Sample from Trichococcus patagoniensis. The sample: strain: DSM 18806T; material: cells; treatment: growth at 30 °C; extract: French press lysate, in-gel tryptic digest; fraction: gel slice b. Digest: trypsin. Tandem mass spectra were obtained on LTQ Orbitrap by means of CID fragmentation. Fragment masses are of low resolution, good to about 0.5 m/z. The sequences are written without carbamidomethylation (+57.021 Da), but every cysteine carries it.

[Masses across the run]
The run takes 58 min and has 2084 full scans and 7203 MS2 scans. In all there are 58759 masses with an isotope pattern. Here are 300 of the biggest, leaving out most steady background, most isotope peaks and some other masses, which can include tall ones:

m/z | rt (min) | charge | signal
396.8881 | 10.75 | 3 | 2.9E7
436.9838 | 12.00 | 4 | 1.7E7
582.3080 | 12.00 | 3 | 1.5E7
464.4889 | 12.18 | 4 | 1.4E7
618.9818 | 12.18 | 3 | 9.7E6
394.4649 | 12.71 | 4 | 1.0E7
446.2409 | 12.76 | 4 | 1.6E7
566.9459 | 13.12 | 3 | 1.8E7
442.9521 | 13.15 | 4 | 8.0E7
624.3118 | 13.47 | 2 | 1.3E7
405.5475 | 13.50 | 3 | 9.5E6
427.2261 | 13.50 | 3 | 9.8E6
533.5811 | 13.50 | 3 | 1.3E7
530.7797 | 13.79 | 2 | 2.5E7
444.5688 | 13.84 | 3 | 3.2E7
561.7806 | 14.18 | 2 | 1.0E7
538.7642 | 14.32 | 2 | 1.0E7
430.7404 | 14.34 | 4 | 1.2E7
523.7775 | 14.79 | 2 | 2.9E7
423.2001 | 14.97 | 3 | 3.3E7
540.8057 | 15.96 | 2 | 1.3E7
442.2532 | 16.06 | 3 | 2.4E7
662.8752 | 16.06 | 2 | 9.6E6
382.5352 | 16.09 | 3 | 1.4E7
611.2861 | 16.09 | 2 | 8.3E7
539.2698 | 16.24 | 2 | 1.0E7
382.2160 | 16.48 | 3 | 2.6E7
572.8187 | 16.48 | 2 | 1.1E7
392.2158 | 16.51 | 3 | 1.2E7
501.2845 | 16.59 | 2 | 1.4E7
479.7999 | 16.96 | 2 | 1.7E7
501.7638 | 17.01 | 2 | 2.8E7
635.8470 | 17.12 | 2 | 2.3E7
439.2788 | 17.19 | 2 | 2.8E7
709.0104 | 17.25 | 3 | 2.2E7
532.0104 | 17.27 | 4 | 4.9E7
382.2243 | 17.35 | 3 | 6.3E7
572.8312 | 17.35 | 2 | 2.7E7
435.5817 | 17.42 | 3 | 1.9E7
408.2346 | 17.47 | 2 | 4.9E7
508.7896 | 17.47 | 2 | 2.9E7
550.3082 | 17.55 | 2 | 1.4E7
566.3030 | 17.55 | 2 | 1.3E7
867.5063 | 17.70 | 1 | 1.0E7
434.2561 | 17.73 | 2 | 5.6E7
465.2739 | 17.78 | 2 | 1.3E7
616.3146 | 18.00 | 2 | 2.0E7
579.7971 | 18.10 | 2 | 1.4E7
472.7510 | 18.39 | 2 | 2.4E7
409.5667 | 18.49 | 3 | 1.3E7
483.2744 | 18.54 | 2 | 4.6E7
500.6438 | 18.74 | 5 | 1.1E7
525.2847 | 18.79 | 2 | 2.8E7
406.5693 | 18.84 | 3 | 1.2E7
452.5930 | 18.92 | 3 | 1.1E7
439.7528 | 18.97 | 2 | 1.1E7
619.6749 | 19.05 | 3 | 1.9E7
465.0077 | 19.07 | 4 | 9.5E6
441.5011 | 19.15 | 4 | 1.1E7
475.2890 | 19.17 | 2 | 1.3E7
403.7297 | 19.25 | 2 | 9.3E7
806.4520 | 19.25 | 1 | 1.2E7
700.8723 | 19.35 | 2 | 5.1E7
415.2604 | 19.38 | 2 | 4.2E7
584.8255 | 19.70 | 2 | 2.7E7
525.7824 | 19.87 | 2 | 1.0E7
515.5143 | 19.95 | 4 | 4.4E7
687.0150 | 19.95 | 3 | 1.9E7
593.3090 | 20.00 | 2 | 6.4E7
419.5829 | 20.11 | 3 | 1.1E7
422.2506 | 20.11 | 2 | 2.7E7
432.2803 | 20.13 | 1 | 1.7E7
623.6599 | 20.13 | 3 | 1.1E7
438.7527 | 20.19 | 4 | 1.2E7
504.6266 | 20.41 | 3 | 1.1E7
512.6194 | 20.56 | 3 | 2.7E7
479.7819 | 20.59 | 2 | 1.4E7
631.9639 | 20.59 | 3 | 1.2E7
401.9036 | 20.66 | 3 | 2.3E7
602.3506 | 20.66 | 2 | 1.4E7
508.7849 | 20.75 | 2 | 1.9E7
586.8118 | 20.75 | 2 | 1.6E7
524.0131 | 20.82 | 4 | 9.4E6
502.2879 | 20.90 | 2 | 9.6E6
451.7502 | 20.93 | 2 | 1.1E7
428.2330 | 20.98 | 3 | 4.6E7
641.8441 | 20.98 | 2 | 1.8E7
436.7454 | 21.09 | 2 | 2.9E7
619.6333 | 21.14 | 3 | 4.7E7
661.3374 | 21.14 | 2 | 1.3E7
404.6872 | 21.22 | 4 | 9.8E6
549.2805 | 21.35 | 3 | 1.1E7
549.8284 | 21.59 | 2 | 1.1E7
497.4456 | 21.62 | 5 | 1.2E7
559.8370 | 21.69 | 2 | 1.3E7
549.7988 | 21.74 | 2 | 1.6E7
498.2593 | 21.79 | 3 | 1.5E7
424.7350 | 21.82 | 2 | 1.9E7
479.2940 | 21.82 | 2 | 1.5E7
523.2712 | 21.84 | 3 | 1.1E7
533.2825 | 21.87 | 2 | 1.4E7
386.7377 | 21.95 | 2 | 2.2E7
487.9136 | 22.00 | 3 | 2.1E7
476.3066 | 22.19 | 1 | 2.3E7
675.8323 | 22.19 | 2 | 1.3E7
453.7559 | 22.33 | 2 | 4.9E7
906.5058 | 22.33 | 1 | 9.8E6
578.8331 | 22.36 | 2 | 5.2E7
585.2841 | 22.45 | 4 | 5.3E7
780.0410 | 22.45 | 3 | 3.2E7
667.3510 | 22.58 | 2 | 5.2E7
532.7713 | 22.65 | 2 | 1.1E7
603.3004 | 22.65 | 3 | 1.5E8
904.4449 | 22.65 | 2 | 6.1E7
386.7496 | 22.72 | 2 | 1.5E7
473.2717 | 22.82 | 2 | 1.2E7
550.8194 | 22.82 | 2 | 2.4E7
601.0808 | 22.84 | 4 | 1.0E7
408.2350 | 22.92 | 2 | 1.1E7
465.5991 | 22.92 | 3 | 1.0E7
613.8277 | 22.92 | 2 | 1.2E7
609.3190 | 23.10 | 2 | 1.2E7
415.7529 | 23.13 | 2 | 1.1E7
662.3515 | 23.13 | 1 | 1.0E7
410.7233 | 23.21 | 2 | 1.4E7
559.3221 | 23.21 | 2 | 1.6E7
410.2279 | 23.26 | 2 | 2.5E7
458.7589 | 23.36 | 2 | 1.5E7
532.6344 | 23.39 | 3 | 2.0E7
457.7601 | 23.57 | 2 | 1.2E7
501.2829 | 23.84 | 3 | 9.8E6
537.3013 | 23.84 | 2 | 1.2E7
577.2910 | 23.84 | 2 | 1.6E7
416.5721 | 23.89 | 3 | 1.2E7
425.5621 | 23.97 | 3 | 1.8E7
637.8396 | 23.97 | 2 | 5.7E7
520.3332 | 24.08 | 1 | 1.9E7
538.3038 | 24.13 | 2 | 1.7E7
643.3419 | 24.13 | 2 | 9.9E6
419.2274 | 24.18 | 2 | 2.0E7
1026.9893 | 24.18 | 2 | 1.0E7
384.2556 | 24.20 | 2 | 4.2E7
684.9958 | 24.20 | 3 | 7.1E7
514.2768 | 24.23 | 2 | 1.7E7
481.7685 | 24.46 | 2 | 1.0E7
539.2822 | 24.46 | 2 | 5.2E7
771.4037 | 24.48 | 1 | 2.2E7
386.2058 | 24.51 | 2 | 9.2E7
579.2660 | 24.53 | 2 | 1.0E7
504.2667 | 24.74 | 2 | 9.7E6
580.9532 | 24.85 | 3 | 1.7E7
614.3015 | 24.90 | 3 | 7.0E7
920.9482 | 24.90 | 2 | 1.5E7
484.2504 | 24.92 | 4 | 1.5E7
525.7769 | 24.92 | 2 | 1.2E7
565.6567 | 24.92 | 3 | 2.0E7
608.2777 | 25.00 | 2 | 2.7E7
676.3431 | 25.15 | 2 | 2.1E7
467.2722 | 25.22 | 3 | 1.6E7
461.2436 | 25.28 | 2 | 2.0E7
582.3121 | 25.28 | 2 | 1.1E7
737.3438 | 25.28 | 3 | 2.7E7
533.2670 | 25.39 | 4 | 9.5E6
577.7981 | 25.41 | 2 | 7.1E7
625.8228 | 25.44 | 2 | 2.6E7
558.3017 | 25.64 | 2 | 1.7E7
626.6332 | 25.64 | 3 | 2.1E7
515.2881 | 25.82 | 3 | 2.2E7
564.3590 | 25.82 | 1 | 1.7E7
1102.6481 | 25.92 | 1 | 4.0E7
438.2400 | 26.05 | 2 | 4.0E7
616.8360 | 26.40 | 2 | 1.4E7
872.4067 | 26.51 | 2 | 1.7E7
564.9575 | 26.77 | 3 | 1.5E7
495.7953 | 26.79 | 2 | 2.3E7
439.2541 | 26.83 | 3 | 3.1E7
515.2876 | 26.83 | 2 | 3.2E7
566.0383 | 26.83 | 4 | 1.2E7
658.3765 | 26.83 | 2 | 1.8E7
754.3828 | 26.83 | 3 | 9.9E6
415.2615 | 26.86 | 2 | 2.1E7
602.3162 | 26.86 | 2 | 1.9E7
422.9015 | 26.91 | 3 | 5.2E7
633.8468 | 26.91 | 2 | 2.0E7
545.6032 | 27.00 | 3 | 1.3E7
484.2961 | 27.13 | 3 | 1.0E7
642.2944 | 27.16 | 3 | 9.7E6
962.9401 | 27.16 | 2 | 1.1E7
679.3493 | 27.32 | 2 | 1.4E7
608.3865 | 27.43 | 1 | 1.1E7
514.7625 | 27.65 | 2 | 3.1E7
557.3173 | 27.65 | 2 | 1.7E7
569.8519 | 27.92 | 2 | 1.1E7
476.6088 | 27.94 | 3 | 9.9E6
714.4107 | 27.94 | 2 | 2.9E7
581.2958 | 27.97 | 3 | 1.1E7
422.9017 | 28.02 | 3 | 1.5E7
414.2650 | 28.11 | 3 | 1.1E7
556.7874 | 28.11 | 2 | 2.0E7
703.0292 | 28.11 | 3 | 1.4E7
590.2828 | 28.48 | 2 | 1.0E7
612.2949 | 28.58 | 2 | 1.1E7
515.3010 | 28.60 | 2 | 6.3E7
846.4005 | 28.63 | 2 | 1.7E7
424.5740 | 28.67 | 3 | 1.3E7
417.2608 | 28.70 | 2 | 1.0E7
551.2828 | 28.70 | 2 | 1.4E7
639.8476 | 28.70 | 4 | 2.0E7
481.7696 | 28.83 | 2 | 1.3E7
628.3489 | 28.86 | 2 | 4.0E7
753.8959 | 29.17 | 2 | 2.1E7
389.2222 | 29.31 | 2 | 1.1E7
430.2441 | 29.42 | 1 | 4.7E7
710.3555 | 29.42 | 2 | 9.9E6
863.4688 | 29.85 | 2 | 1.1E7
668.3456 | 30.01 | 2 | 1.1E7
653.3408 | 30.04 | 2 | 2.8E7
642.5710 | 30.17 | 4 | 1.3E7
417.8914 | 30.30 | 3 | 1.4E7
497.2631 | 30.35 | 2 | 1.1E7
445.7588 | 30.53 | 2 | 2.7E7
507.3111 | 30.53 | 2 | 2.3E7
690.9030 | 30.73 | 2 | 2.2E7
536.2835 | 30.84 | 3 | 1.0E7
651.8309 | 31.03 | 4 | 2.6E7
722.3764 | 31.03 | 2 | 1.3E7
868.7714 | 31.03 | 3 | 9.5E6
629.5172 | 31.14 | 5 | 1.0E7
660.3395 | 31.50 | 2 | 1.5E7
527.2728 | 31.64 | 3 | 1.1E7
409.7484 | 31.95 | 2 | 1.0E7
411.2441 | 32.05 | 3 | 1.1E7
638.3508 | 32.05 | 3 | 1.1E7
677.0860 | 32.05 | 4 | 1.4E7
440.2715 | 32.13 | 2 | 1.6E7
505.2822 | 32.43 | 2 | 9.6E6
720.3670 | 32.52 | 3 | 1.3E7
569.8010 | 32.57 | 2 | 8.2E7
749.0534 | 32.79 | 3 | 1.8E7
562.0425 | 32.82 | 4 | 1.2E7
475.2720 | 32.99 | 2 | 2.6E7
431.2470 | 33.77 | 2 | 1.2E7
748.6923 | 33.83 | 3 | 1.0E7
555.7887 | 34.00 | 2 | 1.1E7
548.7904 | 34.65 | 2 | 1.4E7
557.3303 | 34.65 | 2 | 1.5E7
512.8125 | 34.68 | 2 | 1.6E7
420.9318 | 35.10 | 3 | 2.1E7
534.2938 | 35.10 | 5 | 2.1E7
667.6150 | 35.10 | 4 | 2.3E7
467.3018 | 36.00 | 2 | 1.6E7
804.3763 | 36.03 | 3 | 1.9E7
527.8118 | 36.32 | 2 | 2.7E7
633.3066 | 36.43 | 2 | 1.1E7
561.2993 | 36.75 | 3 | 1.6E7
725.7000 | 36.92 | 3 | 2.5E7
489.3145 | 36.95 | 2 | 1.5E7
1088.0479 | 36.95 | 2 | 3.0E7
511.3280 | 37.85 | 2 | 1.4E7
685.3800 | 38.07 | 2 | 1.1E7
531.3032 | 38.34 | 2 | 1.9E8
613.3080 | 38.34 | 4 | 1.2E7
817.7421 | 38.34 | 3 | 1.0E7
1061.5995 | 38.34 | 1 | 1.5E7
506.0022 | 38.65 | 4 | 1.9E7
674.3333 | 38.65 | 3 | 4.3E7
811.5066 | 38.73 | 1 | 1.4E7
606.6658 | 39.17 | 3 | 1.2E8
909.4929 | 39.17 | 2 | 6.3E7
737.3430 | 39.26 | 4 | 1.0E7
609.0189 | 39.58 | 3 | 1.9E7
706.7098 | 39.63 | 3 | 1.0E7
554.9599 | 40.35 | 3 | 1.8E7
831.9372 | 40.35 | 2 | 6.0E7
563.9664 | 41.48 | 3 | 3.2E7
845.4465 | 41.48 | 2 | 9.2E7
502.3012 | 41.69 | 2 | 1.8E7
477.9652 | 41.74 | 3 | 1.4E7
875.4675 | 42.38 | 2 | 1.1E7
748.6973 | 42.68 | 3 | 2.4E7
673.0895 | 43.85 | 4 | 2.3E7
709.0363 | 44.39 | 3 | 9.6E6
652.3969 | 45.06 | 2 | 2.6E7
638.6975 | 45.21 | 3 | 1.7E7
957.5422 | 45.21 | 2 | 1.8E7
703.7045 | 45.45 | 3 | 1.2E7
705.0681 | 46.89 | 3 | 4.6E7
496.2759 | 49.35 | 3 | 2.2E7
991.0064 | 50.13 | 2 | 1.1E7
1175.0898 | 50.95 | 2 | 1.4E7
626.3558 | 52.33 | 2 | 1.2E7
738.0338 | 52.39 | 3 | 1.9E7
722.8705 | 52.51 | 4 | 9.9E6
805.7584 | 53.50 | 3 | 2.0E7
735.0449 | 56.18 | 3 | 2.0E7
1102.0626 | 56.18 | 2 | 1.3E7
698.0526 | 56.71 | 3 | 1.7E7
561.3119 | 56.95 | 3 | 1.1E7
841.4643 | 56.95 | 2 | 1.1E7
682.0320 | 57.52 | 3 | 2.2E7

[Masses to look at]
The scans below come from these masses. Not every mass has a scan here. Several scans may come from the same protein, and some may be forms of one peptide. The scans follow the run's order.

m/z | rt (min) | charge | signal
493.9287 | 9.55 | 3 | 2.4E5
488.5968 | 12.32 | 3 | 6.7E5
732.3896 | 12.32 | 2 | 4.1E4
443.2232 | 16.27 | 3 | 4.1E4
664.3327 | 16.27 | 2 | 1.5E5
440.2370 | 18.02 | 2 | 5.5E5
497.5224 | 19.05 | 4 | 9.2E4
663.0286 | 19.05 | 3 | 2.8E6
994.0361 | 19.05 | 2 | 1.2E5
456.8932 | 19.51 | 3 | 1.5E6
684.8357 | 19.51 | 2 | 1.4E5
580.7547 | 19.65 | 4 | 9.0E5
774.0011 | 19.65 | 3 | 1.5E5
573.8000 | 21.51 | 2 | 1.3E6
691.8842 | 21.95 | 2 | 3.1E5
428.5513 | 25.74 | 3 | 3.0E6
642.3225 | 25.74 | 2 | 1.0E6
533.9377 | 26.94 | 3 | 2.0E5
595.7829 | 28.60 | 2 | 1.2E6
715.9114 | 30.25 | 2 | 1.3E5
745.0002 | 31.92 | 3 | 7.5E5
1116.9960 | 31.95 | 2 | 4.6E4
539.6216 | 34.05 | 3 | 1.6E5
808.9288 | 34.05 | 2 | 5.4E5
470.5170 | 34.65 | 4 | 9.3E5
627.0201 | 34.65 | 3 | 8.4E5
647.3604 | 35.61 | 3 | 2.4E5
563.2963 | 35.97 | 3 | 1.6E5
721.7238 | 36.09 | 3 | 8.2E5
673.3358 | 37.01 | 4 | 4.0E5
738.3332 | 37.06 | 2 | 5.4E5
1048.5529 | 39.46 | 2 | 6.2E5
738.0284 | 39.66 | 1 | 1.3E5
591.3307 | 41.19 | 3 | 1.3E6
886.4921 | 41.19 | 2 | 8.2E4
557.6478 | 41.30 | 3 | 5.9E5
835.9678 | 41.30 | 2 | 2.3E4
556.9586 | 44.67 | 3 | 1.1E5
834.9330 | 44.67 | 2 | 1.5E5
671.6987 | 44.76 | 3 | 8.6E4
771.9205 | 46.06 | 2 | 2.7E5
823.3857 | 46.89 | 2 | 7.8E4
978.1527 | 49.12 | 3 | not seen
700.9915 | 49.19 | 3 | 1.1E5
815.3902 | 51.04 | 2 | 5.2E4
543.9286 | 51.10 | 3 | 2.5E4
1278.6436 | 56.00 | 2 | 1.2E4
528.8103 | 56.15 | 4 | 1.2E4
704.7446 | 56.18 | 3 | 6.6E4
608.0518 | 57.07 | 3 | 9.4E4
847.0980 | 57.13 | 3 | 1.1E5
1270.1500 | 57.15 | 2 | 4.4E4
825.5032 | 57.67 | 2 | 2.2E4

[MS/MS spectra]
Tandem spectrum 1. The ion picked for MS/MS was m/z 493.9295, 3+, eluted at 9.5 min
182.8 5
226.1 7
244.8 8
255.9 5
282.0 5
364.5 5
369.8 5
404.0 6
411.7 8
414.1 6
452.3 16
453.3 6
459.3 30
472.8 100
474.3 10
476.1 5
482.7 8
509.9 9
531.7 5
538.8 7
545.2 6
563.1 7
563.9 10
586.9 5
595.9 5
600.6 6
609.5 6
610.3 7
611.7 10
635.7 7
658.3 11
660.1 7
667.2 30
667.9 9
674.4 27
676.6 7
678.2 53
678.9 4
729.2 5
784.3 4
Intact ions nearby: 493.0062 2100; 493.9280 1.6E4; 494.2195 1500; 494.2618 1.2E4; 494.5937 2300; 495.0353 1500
Putative peptide: M[Oxidation]DKVIAKDTTVDK, 99%
Protein: RNA-binding protein KhpB (khpB, A0A2T5IIM1)
Explained peaks: y6 = 678.2 | b12++ or y12++ = 667.2 | b8++ = 459.3 | b6 = 674.4 | b9++ = 509.9 | y5 = 563.1 | y5++ = 282.0

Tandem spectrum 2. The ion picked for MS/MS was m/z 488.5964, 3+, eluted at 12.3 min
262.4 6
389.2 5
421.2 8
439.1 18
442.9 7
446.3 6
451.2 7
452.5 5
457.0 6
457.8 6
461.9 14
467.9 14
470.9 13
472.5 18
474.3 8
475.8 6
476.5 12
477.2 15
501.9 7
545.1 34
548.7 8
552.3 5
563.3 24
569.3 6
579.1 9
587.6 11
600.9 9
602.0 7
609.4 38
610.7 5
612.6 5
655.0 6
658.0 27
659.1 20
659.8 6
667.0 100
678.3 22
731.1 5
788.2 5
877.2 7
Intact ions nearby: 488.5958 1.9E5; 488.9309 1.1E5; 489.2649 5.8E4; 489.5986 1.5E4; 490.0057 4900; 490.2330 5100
Relative to scan 1, the neutral mass is about 16.00 Da lighter. Recurring here: scan 1's y5 and y6. Moved by the same mass, divided by the ion's charge: that scan's b8++ to 451.2, b9++ to 501.9.
Putative peptide: MDKVIAKDTTVDK, 99%
Protein: RNA-binding protein KhpB (khpB, A0A2T5IIM1)
Explained peaks: y12++ = 667.0 | y11++ = 609.4 | y10++ = 545.1 | y5 = 563.3 | y6 = 678.3 | y8++ = 439.1 | b4 = 474.3 | b8++ = 451.2 | b9++ = 501.9 | b5-H2O = 569.3 | b10++ = 552.3

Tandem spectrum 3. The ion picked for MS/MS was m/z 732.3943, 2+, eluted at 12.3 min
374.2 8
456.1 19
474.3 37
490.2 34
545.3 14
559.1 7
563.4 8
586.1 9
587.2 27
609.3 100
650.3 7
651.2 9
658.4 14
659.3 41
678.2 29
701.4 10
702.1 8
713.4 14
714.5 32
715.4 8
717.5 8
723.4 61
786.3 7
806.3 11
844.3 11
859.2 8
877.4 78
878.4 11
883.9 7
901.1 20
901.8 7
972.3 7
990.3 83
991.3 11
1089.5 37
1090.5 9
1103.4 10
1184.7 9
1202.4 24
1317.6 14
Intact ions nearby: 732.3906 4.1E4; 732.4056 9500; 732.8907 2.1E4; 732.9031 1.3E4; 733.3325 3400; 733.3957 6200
The same neutral mass as scan 2, at another charge and at about the same time. The peaks in common include scan 2's b4, y6 and y11++.
Putative peptide: MDKVIAKDTTVDK, 99%
Protein: RNA-binding protein KhpB (khpB, A0A2T5IIM1)
Explained peaks: y11++ = 609.3 | y9 = 990.3 | y8 = 877.4 | precursor-H2O++ = 723.4 | b12++ = 659.3 | y10 = 1089.5 | b4 = 474.3 | y6 = 678.2 | b5 = 587.2 | b4-H2O = 456.1 | b12 = 1317.6 | y10++ or y5-H2O = 545.3 | y9 isotope = 991.3 | y8 isotope = 878.4 | y7 = 806.3 | b10 = 1103.4 | y10 isotope = 1090.5 | y8-H2O = 859.2 | b7 = 786.3 | b12-H2O++ = 650.3 | y9-H2O = 972.3

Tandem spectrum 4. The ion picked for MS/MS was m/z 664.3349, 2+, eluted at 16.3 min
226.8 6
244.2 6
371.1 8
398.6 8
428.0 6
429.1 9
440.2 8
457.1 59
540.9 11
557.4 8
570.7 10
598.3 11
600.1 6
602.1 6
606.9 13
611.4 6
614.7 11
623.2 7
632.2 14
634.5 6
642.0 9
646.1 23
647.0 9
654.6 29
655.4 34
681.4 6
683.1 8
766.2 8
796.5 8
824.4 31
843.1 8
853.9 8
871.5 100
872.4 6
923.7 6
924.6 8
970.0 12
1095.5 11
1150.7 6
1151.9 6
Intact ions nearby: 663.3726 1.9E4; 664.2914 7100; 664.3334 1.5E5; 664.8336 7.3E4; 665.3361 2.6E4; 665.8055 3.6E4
Putative peptide: NENVPETQQLR, 90%
Protein: Sporulation and spore germination protein (C8U37_11344, A0A2T5IIG6)
Explained peaks: y7 = 871.5 | b4 = 457.1 | precursor-H2O++ = 655.4 | y10-H2O++ = 598.3 | a4 = 429.1 | b4-NH3 = 440.2 | b6 = 683.1 | b7-H2O = 766.2 | y7 isotope = 872.4 | b2 = 244.2 | b2-NH3 = 226.8

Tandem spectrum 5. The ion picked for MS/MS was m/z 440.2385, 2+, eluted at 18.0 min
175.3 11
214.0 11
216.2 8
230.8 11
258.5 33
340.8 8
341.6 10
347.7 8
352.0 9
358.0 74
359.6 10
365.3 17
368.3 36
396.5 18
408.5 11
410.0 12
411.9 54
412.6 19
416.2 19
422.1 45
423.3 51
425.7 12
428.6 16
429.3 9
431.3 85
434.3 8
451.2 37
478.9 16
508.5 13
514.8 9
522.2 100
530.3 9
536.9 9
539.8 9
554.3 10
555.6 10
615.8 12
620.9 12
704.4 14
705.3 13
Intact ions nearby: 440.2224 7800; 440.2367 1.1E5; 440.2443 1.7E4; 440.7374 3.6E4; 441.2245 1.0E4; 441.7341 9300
Putative peptide: GSNVAYLR, 95%
Protein: Dihydrofolate synthase/folylpolyglutamate synthase (C8U37_101149, A0A2T5IR60)
Explained peaks: y4 = 522.2 | precursor-H2O++ = 431.3 | b4 = 358.0 | y7++ = 411.9 | y3 = 451.2 | y6++ = 368.3 | y1 = 175.3 | b5 = 429.3

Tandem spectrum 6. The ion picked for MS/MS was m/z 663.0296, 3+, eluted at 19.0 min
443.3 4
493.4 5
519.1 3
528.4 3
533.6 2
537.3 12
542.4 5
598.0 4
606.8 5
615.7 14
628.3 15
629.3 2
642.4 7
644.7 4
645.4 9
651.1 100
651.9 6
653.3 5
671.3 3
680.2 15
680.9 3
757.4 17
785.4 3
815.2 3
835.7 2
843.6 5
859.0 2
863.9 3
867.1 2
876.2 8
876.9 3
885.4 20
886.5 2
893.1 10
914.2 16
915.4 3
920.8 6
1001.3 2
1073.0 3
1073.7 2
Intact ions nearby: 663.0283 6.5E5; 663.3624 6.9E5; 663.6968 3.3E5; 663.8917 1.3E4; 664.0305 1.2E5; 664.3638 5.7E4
Putative peptide: TTVAAKGDAVSTQEPITVAK, 99%
Protein: serine-type D-Ala-D-Ala carboxypeptidase (C8U37_1134, A0A2T5IIE6)
Explained peaks: y8 or b18++ = 885.4 | y7 = 757.4 | b10 = 914.2 | y6 = 628.3 | b14++ or y13++ = 680.2 | b13++ = 615.7 | y10++ = 537.3 | y18++ = 893.1 | y17++ = 843.6 | b10 isotope = 915.4 | b16++ = 785.4 | y10 = 1073.7

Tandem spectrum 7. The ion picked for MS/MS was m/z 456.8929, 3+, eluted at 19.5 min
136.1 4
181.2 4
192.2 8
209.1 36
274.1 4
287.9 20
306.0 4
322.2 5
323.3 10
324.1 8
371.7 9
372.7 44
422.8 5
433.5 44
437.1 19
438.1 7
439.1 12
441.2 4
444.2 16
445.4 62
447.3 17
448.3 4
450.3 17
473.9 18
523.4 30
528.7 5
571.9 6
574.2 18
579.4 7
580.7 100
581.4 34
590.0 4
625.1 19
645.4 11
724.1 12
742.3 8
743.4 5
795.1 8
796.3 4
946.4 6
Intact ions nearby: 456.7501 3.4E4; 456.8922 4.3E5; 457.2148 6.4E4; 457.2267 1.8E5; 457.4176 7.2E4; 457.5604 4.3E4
Putative peptide: AHDVSDVAHYVR, 99%
Protein: Glucose-6-phosphate 1-dehydrogenase (zwf, A0A2T5IIY8)
Explained peaks: y10++ = 580.7 | y11+++ = 433.5 | y6++ = 372.7 | b2 = 209.1 | y9++ = 523.4 | y4++ = 287.9 | y3 = 437.1 | b6 = 625.1 | y8++ = 473.9 | y4 = 574.2 | b7 = 724.1 | y5 = 645.4 | y5++ = 323.3 | b8 = 795.1 | y3 isotope = 438.1 | y8 = 946.4 | y10-H2O++ = 571.9 | y2 = 274.1 | Imm-Y = 136.1 | b3-H2O = 306.0 | b8 isotope = 796.3

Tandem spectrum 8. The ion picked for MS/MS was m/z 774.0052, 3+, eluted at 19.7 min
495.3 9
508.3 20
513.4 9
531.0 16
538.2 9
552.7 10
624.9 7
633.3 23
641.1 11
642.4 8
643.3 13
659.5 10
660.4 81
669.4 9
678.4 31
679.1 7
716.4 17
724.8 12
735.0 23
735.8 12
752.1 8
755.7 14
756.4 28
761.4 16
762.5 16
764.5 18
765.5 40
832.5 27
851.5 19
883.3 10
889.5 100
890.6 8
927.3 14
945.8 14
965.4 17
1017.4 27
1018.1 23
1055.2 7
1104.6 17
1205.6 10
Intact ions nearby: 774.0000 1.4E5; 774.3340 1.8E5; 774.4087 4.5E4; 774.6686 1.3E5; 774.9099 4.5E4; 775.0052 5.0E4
Putative peptide: MHHIYDEETQANSPEAYER, 90%
Protein: Glucose-6-phosphate 1-dehydrogenase (zwf, A0A2T5ILC9)
Explained peaks: b11++ = 678.4 | y11++ = 633.3 | y7 = 851.5 | y6 = 764.5 | y8 = 965.4 | b11-H2O++ = 669.4 | y4 = 538.2 | b8 = 1055.2

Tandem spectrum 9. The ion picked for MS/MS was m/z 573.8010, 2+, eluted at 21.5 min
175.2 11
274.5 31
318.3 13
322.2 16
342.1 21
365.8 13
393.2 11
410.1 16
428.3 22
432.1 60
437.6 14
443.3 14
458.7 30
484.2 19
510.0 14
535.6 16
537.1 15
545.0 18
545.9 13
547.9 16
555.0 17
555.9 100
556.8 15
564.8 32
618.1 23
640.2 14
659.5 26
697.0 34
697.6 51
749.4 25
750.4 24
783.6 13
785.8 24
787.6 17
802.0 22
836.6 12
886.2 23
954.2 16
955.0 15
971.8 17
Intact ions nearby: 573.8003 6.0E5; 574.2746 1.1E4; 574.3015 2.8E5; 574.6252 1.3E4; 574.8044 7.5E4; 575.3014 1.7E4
Putative peptide: EMVQNISAVR, 99%
Protein: Glucose-6-phosphate 1-dehydrogenase (zwf, A0A2T5ILC9)
Explained peaks: y4 = 432.1 | precursor-H2O++ = 564.8 | y6 = 659.5 | y8 = 886.2 | b3-H2O = 342.1 | y5 = 545.0 | y7 = 787.6 | y1 = 175.2

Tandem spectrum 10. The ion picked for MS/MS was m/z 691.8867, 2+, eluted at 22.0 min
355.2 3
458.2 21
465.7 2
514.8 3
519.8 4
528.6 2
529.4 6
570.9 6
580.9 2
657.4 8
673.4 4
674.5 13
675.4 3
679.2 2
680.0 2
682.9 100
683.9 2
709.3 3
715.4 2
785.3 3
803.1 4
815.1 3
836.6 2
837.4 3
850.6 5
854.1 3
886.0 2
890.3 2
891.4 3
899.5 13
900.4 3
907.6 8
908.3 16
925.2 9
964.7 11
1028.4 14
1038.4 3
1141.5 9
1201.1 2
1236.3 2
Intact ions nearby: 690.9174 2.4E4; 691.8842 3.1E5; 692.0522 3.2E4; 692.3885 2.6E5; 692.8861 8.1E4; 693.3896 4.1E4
Putative peptide: QLIENQQAPTLK, 99%
Protein: Purine catabolism regulator (C8U37_12126, A0A2T5ICQ9)
Explained peaks: precursor-H2O++ = 682.9 | y4 = 458.2 | b8-NH3 = 908.3 | y9 = 1028.4 | y8 = 899.5 | y10 = 1141.5 | b8 = 925.2 | y6 = 657.4 | y5 = 529.4 | y8 isotope = 900.4 | b7-NH3 = 837.4 | y7 = 785.3 | b3 = 355.2 | b6-NH3 = 709.3 | y9++ = 514.8

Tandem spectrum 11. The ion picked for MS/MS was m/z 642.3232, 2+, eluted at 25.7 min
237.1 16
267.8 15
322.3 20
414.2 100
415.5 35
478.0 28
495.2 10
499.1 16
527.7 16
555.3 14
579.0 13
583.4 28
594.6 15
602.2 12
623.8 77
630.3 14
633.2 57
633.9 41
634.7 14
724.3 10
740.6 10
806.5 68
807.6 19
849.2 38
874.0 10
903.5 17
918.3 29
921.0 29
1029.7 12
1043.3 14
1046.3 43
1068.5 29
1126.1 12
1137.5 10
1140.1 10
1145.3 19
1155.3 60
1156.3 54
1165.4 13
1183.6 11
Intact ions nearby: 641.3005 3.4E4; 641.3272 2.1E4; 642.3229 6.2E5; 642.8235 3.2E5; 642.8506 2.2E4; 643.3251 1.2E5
Putative peptide: KSFDENQIFR, 99%
Protein: Glucose-6-phosphate 1-dehydrogenase (zwf, A0A2T5ILC9)
Explained peaks: y6 = 806.5 | y9 = 1155.3 | precursor-H2O++ = 633.2 | y9 isotope = 1156.3 | b7 = 849.2 | y7 = 921.0 | y8 = 1068.5 | b4 = 478.0 | y2 = 322.3 | y6 isotope = 807.6 | b9++ = 555.3

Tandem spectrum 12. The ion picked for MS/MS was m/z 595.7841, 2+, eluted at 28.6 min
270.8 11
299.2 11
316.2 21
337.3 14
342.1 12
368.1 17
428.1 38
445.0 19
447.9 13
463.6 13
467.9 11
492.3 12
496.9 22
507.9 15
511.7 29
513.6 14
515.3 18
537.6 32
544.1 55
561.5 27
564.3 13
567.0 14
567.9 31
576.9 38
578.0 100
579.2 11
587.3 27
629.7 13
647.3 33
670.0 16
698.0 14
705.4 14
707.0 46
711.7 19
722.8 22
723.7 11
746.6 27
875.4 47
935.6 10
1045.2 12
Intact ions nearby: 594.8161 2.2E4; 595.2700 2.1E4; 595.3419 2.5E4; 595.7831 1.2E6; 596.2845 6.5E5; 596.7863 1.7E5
Putative peptide: WEEVAQSWR, 98%
Protein: Glucose-6-phosphate 1-dehydrogenase (zwf, A0A2T5IIY8)
Explained peaks: b4 = 544.1 | y7 = 875.4 | y5 = 647.3 | y6 = 746.6 | b2 = 316.2 | b3 = 445.0

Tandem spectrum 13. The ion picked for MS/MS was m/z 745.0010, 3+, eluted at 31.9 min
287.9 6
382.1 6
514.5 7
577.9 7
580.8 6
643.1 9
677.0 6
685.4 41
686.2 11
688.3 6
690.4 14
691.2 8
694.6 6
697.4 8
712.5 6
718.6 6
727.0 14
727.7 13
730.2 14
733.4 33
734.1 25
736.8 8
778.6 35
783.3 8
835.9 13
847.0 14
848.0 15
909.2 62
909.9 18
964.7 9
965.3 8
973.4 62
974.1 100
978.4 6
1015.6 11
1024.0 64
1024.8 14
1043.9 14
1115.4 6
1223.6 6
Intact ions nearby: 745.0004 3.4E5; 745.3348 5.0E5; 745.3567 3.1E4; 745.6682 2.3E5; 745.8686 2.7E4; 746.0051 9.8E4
Putative peptide: WTEFNWSQSYKEKQENE, 90%
Protein: Glucose-6-phosphate 1-dehydrogenase (zwf, A0A2T5ILC9)
Explained peaks: y16++ = 1024.0 | y14++ = 909.2 | y15++ = 973.4 | y11++ = 685.4 | y12++ = 778.6 | b16++ = 1043.9 | y15-H2O++ = 964.7 | y9++ = 577.9

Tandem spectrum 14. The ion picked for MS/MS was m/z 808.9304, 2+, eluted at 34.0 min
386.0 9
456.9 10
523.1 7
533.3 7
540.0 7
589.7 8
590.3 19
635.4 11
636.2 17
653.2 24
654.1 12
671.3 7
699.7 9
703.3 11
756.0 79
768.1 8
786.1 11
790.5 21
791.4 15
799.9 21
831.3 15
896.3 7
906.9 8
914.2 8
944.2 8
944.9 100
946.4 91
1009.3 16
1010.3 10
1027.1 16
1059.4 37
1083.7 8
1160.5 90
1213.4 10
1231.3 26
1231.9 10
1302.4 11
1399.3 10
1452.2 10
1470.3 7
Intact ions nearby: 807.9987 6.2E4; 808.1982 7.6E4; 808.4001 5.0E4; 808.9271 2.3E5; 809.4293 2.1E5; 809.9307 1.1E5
Putative peptide: LSNAATIDQLGSDLAK, 99%
Protein: DhaL domain-containing protein (C8U37_12628, A0A2T5IAE7)
Explained peaks: y9 = 946.4 | y11 = 1160.5 | y10 = 1059.4 | y12 = 1231.3 | b7-H2O = 653.2 | precursor-H2O++ = 799.9 | y6 = 590.3 | b10-H2O = 1009.3 | y8 = 831.3 | y7 = 703.3 | b8 = 786.1 | y13 = 1302.4 | y12-H2O = 1213.4 | b10-H2O isotope = 1010.3 | b5 = 456.9 | b4 = 386.0 | y14-H2O++ = 699.7 | b9 = 914.2 | b8-H2O = 768.1 | y5 = 533.3 | b9-H2O = 896.3 | b7 = 671.3 | b6-H2O = 540.0 | b15 = 1470.3

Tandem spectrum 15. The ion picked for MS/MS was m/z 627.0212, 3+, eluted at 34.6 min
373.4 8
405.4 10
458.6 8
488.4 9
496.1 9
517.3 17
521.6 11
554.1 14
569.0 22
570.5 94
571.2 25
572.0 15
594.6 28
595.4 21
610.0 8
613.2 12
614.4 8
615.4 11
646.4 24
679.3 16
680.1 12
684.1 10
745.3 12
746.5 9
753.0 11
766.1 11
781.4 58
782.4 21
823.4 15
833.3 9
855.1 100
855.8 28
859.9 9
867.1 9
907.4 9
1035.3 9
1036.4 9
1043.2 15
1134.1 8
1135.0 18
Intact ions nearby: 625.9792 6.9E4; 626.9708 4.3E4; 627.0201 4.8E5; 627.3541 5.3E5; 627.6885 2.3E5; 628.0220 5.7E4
Putative peptide: GIFGFGQKEAVVEITRK, 99%
Protein: RNA-binding protein KhpB (khpB, A0A2T5IIM1)
Explained peaks: y15++ = 855.1 | y15+++ = 570.5 | y14++ = 781.4 | y5 = 646.4 | y4 = 517.3 | y12++ or a7 = 679.3 | y6 = 745.3 | y14+++ = 521.6 | y13++ = 753.0 | b16++ = 867.1 | y6++ = 373.4 | y8++ = 458.6

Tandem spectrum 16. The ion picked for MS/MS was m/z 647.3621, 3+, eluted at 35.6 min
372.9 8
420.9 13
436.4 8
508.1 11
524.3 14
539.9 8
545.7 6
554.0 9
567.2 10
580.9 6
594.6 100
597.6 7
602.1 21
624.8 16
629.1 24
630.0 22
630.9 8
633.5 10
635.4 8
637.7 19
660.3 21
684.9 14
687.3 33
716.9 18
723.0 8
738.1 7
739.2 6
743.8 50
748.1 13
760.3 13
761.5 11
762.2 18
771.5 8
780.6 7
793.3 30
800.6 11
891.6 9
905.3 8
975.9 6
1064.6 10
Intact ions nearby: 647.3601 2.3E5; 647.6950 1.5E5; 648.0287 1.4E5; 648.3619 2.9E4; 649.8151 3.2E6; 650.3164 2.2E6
Putative peptide: GTPVVIGRLPEEALSVM[Oxidation]R, 99%
Protein: Dihydrofolate synthase/folylpolyglutamate synthase (C8U37_101149, A0A2T5IR60)
Explained peaks: y16+++ = 594.6 | y13++ = 743.8 | y12++ = 687.3 | y14++ = 793.3 | b13++ = 660.3 | b14++ = 716.9 | b12++ = 624.8 | y9++ = 524.3 | y3 = 420.9 | b15++ = 760.3 | y4 = 508.1 | b6 = 567.2 | y16++ = 891.6 | y10++ = 580.9

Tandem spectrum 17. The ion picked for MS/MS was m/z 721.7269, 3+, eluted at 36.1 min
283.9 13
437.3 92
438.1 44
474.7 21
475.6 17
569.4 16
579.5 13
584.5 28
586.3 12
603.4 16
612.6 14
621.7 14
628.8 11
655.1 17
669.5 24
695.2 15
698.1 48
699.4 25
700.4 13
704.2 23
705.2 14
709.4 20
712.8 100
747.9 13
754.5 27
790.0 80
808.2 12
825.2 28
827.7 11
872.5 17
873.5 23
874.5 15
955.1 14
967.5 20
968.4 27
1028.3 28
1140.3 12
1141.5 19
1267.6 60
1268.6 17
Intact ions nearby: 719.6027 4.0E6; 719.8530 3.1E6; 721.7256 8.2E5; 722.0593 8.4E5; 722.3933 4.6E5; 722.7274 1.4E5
Putative peptide: GAINDVNANDAAVIGIAPNVVR, 60%
Protein: Putative hemin transport system permease protein HrtB (C8U37_1076, A0A2T5ILE9), if the peptide is right
Explained peaks: b17++ = 790.0 | b15++ = 698.1 | y8 = 825.2 | b14++ = 669.5 | y6 = 655.1 | y8-NH3 = 808.2

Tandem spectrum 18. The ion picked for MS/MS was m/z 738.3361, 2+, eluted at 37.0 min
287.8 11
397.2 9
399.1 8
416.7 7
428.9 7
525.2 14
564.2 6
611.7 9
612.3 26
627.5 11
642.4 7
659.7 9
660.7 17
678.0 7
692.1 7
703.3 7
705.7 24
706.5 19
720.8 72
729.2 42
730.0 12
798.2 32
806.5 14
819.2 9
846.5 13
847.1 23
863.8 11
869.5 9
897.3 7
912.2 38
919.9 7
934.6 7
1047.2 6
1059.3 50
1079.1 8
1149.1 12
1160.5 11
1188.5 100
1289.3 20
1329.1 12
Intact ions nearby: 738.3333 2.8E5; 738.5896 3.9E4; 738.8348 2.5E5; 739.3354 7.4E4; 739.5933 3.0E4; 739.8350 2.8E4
Putative peptide: WTEFNWSQSYK, 99%
Protein: Glucose-6-phosphate 1-dehydrogenase (zwf, A0A2T5ILC9)
Explained peaks: y9 = 1188.5 | y8 = 1059.3 | precursor-H2O++ = 729.2 | y7 = 912.2 | y6 = 798.2 | y5 = 612.3 | b6-NH3 = 847.1 | y10 = 1289.3 | y4 = 525.2 | b2 = 287.8 | y3 = 397.2 | b3-H2O = 399.1 | b8 = 1079.1 | b5 = 678.0 | b4 = 564.2

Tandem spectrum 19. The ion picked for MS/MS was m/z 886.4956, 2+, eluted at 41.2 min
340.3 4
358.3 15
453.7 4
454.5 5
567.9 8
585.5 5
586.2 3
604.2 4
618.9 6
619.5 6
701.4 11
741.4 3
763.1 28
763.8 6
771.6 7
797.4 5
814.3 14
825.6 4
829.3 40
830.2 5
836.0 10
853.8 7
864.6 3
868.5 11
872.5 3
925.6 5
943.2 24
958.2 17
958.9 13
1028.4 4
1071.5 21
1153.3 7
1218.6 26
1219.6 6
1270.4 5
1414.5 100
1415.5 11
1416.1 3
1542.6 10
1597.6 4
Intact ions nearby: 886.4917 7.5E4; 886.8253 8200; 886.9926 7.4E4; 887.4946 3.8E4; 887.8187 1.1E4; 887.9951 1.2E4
Putative peptide: TKQPVFLEPLPAFER, 99%
Protein: RNA-binding protein KhpB (khpB, A0A2T5IIM1)
Explained peaks: y12 = 1414.5 | y7 = 829.3 | y13-H2O++ = 763.1 | y10 = 1218.6 | b8 = 943.2 | y9 = 1071.5 | y8 = 958.2 | b3 = 358.3 | b7 = 814.3 | b6 = 701.4 | y12 isotope = 1415.5 | y13 = 1542.6 | y14++ = 836.0 | y13++ = 771.6 | b10 = 1153.3 | y10 isotope = 1219.6 | b7-NH3 = 797.4 | y7 isotope = 830.2 | b14 = 1597.6

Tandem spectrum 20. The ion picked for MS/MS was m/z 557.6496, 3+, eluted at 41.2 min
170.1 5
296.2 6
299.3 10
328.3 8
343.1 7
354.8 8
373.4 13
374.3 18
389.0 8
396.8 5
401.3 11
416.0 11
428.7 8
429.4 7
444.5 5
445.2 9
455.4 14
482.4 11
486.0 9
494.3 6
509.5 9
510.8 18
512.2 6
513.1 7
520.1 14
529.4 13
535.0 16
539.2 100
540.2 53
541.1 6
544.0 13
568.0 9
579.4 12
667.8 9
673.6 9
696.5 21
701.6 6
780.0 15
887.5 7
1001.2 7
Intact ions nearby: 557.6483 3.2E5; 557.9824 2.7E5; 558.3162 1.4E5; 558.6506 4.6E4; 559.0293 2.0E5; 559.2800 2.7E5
Putative peptide: QPVFLEPLPAFERK, 90%
Protein: RNA-binding protein KhpB (khpB, A0A2T5IIM1)
Explained peaks: y6++ = 374.3 | y9-H2O++ = 535.0 | y9++ = 544.0 | y4 = 579.4 | y11++ = 673.6

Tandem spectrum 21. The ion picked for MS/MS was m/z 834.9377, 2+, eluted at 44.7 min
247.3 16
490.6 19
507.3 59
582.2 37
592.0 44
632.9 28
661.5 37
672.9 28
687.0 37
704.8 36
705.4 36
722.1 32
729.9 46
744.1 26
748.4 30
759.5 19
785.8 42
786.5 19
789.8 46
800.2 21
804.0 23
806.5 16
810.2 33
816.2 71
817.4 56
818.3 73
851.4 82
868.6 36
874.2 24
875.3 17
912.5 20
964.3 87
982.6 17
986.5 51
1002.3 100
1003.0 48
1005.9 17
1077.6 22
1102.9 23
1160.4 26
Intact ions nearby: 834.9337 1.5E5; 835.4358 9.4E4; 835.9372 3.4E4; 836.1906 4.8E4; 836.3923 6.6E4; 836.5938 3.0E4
Putative peptide: LTYDVILGDATNFAR, 90%
Protein: Glucose-6-phosphate 1-dehydrogenase (zwf, A0A2T5IIY8)
Explained peaks: y9 = 964.3 | y8 = 851.4 | b7 = 818.3 | y4 = 507.3 | b5 = 592.0 | b6 = 705.4 | y10 = 1077.6

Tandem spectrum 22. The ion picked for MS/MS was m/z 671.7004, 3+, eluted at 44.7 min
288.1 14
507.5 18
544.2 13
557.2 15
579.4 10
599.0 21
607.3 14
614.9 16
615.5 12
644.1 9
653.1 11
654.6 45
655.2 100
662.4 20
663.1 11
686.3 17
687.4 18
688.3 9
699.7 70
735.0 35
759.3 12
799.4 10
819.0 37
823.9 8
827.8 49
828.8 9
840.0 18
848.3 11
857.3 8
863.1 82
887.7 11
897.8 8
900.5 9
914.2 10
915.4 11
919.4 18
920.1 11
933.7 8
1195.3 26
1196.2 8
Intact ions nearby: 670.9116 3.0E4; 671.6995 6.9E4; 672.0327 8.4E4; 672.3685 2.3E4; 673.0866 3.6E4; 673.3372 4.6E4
Putative peptide: M[Oxidation]AVAPITQDAVTLAANAALR, 99%
Protein: Hydroxymethylglutaryl-CoA synthase (C8U37_11928, A0A2T5IDU4)
Explained peaks: b13-H2O++ = 655.2 | b18++ = 863.1 | b14++ = 699.7 | b17++ = 827.8 | b17-H2O++ = 819.0 | b15++ = 735.0 | b12-H2O++ or b6 = 599.0 | b10++ = 507.5 | y7 = 686.3 | b11++ = 557.2 | y2 = 288.1 | y5 = 544.2 | a9 = 915.4 | b19++ = 920.1 | y17++ = 848.3 | y8 = 799.4 | y9 = 900.5 | y19++ = 933.7 | y18++ = 897.8

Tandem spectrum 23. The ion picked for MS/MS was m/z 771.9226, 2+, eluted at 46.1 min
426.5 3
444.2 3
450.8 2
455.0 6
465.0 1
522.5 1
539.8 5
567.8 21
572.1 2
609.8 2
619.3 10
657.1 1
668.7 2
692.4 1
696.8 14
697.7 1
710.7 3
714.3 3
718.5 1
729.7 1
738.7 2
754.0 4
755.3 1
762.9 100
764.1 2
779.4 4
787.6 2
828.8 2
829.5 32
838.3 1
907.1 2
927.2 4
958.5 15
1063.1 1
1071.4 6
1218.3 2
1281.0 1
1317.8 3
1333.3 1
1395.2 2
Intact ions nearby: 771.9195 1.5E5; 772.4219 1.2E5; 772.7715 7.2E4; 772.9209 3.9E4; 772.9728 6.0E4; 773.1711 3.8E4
Compared with scan 19, this peptide measures about 229.15 Da lighter. Recurring here: scan 19's y7, y8 and y9.
Putative peptide: QPVFLEPLPAFER, 99%
Protein: RNA-binding protein KhpB (khpB, A0A2T5IIM1)
Explained peaks: precursor-H2O++ = 762.9 | y7 = 829.5 | y8 = 958.5 | y5 = 619.3 | b4-NH3 = 455.0 | y9 = 1071.4 | y11 = 1317.8 | a4 = 444.2

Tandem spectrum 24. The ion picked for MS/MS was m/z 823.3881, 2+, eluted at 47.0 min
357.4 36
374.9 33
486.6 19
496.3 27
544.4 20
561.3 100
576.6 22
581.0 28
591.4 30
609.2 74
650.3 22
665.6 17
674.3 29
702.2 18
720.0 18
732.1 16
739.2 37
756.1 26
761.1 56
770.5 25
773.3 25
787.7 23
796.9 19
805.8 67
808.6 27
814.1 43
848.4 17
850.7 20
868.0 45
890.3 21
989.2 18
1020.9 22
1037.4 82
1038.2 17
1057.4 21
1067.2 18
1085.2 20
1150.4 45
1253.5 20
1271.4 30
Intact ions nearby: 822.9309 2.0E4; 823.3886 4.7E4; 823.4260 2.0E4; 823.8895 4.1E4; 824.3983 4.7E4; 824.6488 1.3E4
Putative peptide: FSNM[Oxidation]IFESLWNNK, 99%
Protein: Glucose-6-phosphate 1-dehydrogenase (zwf, A0A2T5ILC9)
Explained peaks: y4 = 561.3 | y8 = 1037.4 | b5 = 609.2 | y6 = 761.1 | y9 = 1150.4 | precursor-H2O++ = 814.1 | b6-NH3 = 739.2 | y3 = 374.9 | b10 = 1271.4 | y5 = 674.3 | b4 = 496.3 | b6 = 756.1 | a9 = 1057.4 | y7 = 890.3 | b10-H2O = 1253.5 | b9 = 1085.2 | y8 isotope = 1038.2

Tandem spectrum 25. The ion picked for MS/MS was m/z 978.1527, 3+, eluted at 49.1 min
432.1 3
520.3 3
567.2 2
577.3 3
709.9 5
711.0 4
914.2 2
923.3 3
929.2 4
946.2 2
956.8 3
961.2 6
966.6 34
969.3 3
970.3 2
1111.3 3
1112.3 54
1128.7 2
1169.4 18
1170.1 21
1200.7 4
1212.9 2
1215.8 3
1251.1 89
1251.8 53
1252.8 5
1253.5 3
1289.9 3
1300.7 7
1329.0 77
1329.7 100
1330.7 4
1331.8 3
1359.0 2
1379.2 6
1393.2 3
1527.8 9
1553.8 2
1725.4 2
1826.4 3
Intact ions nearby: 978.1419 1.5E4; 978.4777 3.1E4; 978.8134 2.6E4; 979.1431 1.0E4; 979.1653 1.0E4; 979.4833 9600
Putative peptide: FQGVYDPSVLTSVFGTGM[Oxidation]NIYHEAGVK, 90%
Protein: Glycogen synthase (glgA, A0A2T5IN53)
Explained peaks: y23++ = 1251.1 | y25++ = 1329.0 | y21++ = 1112.3 | y22++ = 1170.1 | y24++ = 1300.7 | b5-H2O = 577.3 | b4 = 432.1 | y26++ = 1393.2 | b22++ = 1215.8 | y17++ = 914.2

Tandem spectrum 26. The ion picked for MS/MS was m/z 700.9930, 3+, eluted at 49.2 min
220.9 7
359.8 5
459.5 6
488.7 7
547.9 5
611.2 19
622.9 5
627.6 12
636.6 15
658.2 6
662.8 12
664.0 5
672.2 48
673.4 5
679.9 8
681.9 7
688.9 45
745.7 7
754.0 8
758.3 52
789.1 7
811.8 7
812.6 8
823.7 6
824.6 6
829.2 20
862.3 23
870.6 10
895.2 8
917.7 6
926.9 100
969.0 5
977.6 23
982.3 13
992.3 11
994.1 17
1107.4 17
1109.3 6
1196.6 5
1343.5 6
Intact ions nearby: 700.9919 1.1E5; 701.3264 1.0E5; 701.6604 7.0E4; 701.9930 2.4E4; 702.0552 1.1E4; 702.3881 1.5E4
Putative peptide: FTETDRLMDYAFSTFEK, 99%
Protein: serine-type D-Ala-D-Ala carboxypeptidase (C8U37_1134, A0A2T5IIE6)
Explained peaks: y15++ = 926.9 | y6 = 758.3 | b11++ = 672.2 | y14++ = 862.3 | y16++ = 977.6 | y7 = 829.2 | y5 = 611.2 | b8 = 994.1 | y9 = 1107.4 | b10++ = 636.6 | b10-H2O++ = 627.6 | y8 = 992.3 | y12++ = 754.0 | b13++ = 789.1 | a2 = 220.9 | y13++ = 811.8 | b9 = 1109.3 | b11 = 1343.5 | y15-H2O++ = 917.7

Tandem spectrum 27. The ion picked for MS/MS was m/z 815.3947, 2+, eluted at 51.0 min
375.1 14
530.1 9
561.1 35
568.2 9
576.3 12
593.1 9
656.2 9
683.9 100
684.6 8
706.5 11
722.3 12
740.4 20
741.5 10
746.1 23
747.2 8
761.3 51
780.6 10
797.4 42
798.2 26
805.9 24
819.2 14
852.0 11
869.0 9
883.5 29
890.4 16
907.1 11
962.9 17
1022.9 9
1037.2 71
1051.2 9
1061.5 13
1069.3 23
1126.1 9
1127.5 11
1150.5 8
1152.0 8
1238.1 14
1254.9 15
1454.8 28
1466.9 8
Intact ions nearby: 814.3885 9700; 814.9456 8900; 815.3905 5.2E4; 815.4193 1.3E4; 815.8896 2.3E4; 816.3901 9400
Compared with scan 24, the neutral mass is about 15.99 Da lighter. The peaks in common include scan 24's y3, y4, y6, y7, y8 and y9. Moved by the same mass: that scan's b5 to 593.1, b6 to 740.4, b9 to 1069.3.
Putative peptide: FSNMIFESLWNNK, 99%
Protein: Glucose-6-phosphate 1-dehydrogenase (zwf, A0A2T5ILC9)
Explained peaks: y8 = 1037.2 | y6 = 761.3 | y4 = 561.1 | b9 = 1069.3 | b6 = 740.4 | y7 = 890.4 | y3 = 375.1 | b6-H2O = 722.3 | b6 isotope = 741.5 | y5-H2O = 656.2 | b5 = 593.1 | y9 = 1150.5

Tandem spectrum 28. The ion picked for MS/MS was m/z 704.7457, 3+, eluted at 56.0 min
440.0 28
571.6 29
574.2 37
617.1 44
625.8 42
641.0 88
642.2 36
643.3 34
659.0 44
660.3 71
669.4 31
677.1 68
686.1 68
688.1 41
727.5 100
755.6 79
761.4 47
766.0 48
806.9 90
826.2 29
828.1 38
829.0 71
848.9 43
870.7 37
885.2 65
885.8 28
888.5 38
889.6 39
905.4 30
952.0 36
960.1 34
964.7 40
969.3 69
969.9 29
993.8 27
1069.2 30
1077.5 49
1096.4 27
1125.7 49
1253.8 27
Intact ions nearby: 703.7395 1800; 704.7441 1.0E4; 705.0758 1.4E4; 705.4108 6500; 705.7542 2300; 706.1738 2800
Putative peptide: VKTNPVLIVLFGATGDLAQR, 90%
Protein: Glucose-6-phosphate 1-dehydrogenase (zwf, A0A2T5IIY8)
Explained peaks: b14++ = 727.5 | b13++ = 677.1 | b10 = 1077.5 | b9 = 964.7 | y9 = 888.5 | b18++ = 905.4 | b19++ = 969.9

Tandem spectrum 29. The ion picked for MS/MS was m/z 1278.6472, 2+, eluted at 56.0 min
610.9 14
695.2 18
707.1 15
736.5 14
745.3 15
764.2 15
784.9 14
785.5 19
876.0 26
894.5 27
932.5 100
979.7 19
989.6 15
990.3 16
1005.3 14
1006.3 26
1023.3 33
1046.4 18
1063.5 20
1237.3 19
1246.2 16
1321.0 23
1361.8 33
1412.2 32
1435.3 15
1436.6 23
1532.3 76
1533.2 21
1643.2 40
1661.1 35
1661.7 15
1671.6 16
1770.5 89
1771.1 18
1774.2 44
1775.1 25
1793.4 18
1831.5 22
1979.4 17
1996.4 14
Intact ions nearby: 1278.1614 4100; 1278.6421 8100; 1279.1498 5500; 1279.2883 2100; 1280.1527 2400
Putative peptide: INTTFFGIEPDQFLM[Oxidation]PEIIEGK at M+1, 90%
Protein: Putative hemin transport system permease protein HrtB (C8U37_1076, A0A2T5ILE9)
Explained peaks: y8 = 932.5 | b9 = 1023.3 | b8 = 894.5 | b9-NH3 = 1006.3 | y18++ = 1063.5 | y7 = 785.5 | y17++ = 990.3 | b7-NH3 = 764.2 | y14 = 1661.7 | b9-H2O = 1005.3

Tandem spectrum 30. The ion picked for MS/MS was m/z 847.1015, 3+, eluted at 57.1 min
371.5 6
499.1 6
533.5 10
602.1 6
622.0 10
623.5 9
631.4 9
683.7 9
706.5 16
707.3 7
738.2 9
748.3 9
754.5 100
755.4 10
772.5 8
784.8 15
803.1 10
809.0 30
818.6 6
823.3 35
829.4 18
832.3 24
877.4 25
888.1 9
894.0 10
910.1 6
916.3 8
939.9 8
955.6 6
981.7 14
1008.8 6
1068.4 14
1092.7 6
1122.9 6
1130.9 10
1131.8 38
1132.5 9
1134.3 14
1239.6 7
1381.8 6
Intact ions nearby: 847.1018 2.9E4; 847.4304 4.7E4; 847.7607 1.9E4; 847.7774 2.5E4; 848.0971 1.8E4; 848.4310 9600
Putative peptide: INTTFFGIEPDQFLMPEIIEGK, 60%
Protein: Putative hemin transport system permease protein HrtB (C8U37_1076, A0A2T5ILE9), if the peptide is right
Explained peaks: y14++ = 823.3 | b8-NH3 = 877.4 | b6-H2O = 706.5 | y8 = 916.3 | a10 = 1092.7

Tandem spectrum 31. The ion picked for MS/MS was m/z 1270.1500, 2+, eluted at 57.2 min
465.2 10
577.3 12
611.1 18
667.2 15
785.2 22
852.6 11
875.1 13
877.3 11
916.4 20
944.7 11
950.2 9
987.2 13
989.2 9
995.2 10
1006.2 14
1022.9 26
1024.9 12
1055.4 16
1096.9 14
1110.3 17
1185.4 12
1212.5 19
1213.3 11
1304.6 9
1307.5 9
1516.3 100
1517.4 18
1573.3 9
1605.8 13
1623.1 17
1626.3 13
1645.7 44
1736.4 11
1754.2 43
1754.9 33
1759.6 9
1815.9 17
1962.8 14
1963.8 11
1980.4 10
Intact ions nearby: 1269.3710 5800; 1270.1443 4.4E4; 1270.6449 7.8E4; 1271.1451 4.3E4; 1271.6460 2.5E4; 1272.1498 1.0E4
Putative peptide: INTTFFGIEPDQFLMPEIIEGK, 90%
Protein: Putative hemin transport system permease protein HrtB (C8U37_1076, A0A2T5ILE9)
Explained peaks: y13 = 1516.3 | y14 = 1645.7 | b15 = 1754.9 | y7 = 785.2 | y8 = 916.4 | y13 isotope = 1517.4 | y16 = 1815.9 | y18++ = 1055.4 | y19-H2O++ = 1096.9 | y17 or b17-H2O = 1962.8 | b14-H2O = 1605.8 | b5 = 577.3 | b8-NH3 = 877.3 | a9 = 995.2 | y11 = 1304.6

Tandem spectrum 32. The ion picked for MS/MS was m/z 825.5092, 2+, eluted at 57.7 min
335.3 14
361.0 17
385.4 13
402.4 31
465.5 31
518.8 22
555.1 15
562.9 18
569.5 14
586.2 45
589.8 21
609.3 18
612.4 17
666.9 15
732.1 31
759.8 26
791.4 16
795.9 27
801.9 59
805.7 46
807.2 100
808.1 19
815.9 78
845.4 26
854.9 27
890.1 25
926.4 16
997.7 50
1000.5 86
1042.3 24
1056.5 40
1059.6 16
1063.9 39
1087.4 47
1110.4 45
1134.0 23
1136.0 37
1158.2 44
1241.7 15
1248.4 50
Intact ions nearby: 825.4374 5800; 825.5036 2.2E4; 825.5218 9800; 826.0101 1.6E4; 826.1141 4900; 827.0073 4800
Putative peptide: IVNALQILAQALVQR, 60%
Protein: RNA-binding protein KhpB (khpB, A0A2T5IIM1), if the peptide is right
Explained peaks: y5 = 586.2 | y3 = 402.4 | y5-NH3 = 569.5

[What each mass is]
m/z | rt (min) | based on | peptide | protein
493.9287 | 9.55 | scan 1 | M[Oxidation]DKVIAKDTTVDK | khpB
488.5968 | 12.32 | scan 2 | MDKVIAKDTTVDK | khpB
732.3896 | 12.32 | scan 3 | MDKVIAKDTTVDK | khpB
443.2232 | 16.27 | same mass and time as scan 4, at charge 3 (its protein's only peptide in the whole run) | NENVPETQQLR | Sporulation and spore germination protein (A0A2T5IIG6) (rests on one peptide)
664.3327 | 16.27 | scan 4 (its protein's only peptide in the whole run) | NENVPETQQLR | Sporulation and spore germination protein (A0A2T5IIG6) (rests on one peptide)
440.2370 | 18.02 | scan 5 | GSNVAYLR | Dihydrofolate synthase/folylpolyglutamate synthase (A0A2T5IR60)
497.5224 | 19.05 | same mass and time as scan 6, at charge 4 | TTVAAKGDAVSTQEPITVAK | serine-type D-Ala-D-Ala carboxypeptidase (A0A2T5IIE6)
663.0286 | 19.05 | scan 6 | TTVAAKGDAVSTQEPITVAK | serine-type D-Ala-D-Ala carboxypeptidase (A0A2T5IIE6)
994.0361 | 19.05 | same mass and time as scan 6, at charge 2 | TTVAAKGDAVSTQEPITVAK | serine-type D-Ala-D-Ala carboxypeptidase (A0A2T5IIE6)
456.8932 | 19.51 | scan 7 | AHDVSDVAHYVR | zwf
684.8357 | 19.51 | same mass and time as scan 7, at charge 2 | AHDVSDVAHYVR | zwf
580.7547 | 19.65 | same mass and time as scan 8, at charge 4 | MHHIYDEETQANSPEAYER | zwf
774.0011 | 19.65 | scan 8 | MHHIYDEETQANSPEAYER | zwf
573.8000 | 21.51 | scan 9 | EMVQNISAVR | zwf
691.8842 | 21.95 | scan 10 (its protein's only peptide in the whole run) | QLIENQQAPTLK | Purine catabolism regulator (A0A2T5ICQ9) (rests on one peptide)
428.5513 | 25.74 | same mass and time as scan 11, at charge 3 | KSFDENQIFR | zwf
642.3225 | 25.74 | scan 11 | KSFDENQIFR | zwf
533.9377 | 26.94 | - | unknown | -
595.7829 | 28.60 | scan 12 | WEEVAQSWR | zwf
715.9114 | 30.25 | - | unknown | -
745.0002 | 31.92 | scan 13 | WTEFNWSQSYKEKQENE | zwf
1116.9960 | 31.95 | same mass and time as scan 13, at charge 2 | WTEFNWSQSYKEKQENE | zwf
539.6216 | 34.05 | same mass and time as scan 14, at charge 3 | LSNAATIDQLGSDLAK | DhaL domain-containing protein (A0A2T5IAE7)
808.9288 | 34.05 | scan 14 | LSNAATIDQLGSDLAK | DhaL domain-containing protein (A0A2T5IAE7)
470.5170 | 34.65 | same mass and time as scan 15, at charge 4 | GIFGFGQKEAVVEITRK | khpB
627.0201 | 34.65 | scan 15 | GIFGFGQKEAVVEITRK | khpB
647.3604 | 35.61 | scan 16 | GTPVVIGRLPEEALSVM[Oxidation]R | Dihydrofolate synthase/folylpolyglutamate synthase (A0A2T5IR60)
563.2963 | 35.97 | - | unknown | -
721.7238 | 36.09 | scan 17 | GAINDVNANDAAVIGIAPNVVR (uncertain) | Putative hemin transport system permease protein HrtB (A0A2T5ILE9), if the peptide is right
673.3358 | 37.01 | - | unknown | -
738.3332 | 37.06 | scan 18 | WTEFNWSQSYK | zwf
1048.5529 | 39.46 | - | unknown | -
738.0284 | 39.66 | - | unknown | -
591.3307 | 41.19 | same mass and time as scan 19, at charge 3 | TKQPVFLEPLPAFER | khpB
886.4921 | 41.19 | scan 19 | TKQPVFLEPLPAFER | khpB
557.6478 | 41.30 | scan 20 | QPVFLEPLPAFERK | khpB
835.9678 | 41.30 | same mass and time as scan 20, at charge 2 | QPVFLEPLPAFERK | khpB
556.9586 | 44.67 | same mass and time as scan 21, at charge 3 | LTYDVILGDATNFAR | zwf
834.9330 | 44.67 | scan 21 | LTYDVILGDATNFAR | zwf
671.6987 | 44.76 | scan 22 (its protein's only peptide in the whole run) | M[Oxidation]AVAPITQDAVTLAANAALR | Hydroxymethylglutaryl-CoA synthase (A0A2T5IDU4) (rests on one peptide)
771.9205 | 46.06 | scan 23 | QPVFLEPLPAFER | khpB
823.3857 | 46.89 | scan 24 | FSNM[Oxidation]IFESLWNNK | zwf
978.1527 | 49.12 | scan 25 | FQGVYDPSVLTSVFGTGM[Oxidation]NIYHEAGVK | glgA
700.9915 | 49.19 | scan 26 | FTETDRLMDYAFSTFEK | serine-type D-Ala-D-Ala carboxypeptidase (A0A2T5IIE6)
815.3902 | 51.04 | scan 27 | FSNMIFESLWNNK | zwf
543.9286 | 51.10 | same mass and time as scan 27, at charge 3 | FSNMIFESLWNNK | zwf
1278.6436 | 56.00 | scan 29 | INTTFFGIEPDQFLM[Oxidation]PEIIEGK at M+1 | Putative hemin transport system permease protein HrtB (A0A2T5ILE9)
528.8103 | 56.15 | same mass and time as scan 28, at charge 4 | VKTNPVLIVLFGATGDLAQR | zwf
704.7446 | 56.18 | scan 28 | VKTNPVLIVLFGATGDLAQR | zwf
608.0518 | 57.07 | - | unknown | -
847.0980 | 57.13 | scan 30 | INTTFFGIEPDQFLMPEIIEGK (uncertain) | Putative hemin transport system permease protein HrtB (A0A2T5ILE9), if the peptide is right
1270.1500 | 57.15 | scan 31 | INTTFFGIEPDQFLMPEIIEGK | Putative hemin transport system permease protein HrtB (A0A2T5ILE9)
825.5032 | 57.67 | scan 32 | IVNALQILAQALVQR (uncertain) | khpB, if the peptide is right

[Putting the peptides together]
- Scans 1, 2, 3, 15, 19, 20 and 23: 5 peptides of RNA-binding protein KhpB (khpB, A0A2T5IIM1). These scans cover residues 1-13, 40-56 and 225-240 of its 271 residues. Scan 32 may belong here too.
- Scans 5 and 16: 2 peptides of Dihydrofolate synthase/folylpolyglutamate synthase (C8U37_101149, A0A2T5IR60). These scans cover residues 53-60 and 193-210 of its 436 residues.
- Scans 6 and 26: 2 peptides of serine-type D-Ala-D-Ala carboxypeptidase (C8U37_1134, A0A2T5IIE6). These scans cover residues 293-329 of its 447 residues.
- Scans 7, 12, 21 and 28: 4 peptides of Glucose-6-phosphate 1-dehydrogenase (zwf, A0A2T5IIY8). These scans cover residues 2-21, 84-95 and 422-445 of its 501 residues.
- Scans 8, 9, 11, 13, 18, 24 and 27: 6 peptides of Glucose-6-phosphate 1-dehydrogenase (zwf, A0A2T5ILC9). These scans cover residues 167-176, 184-206, 405-423 and 490-506 of its 506 residues.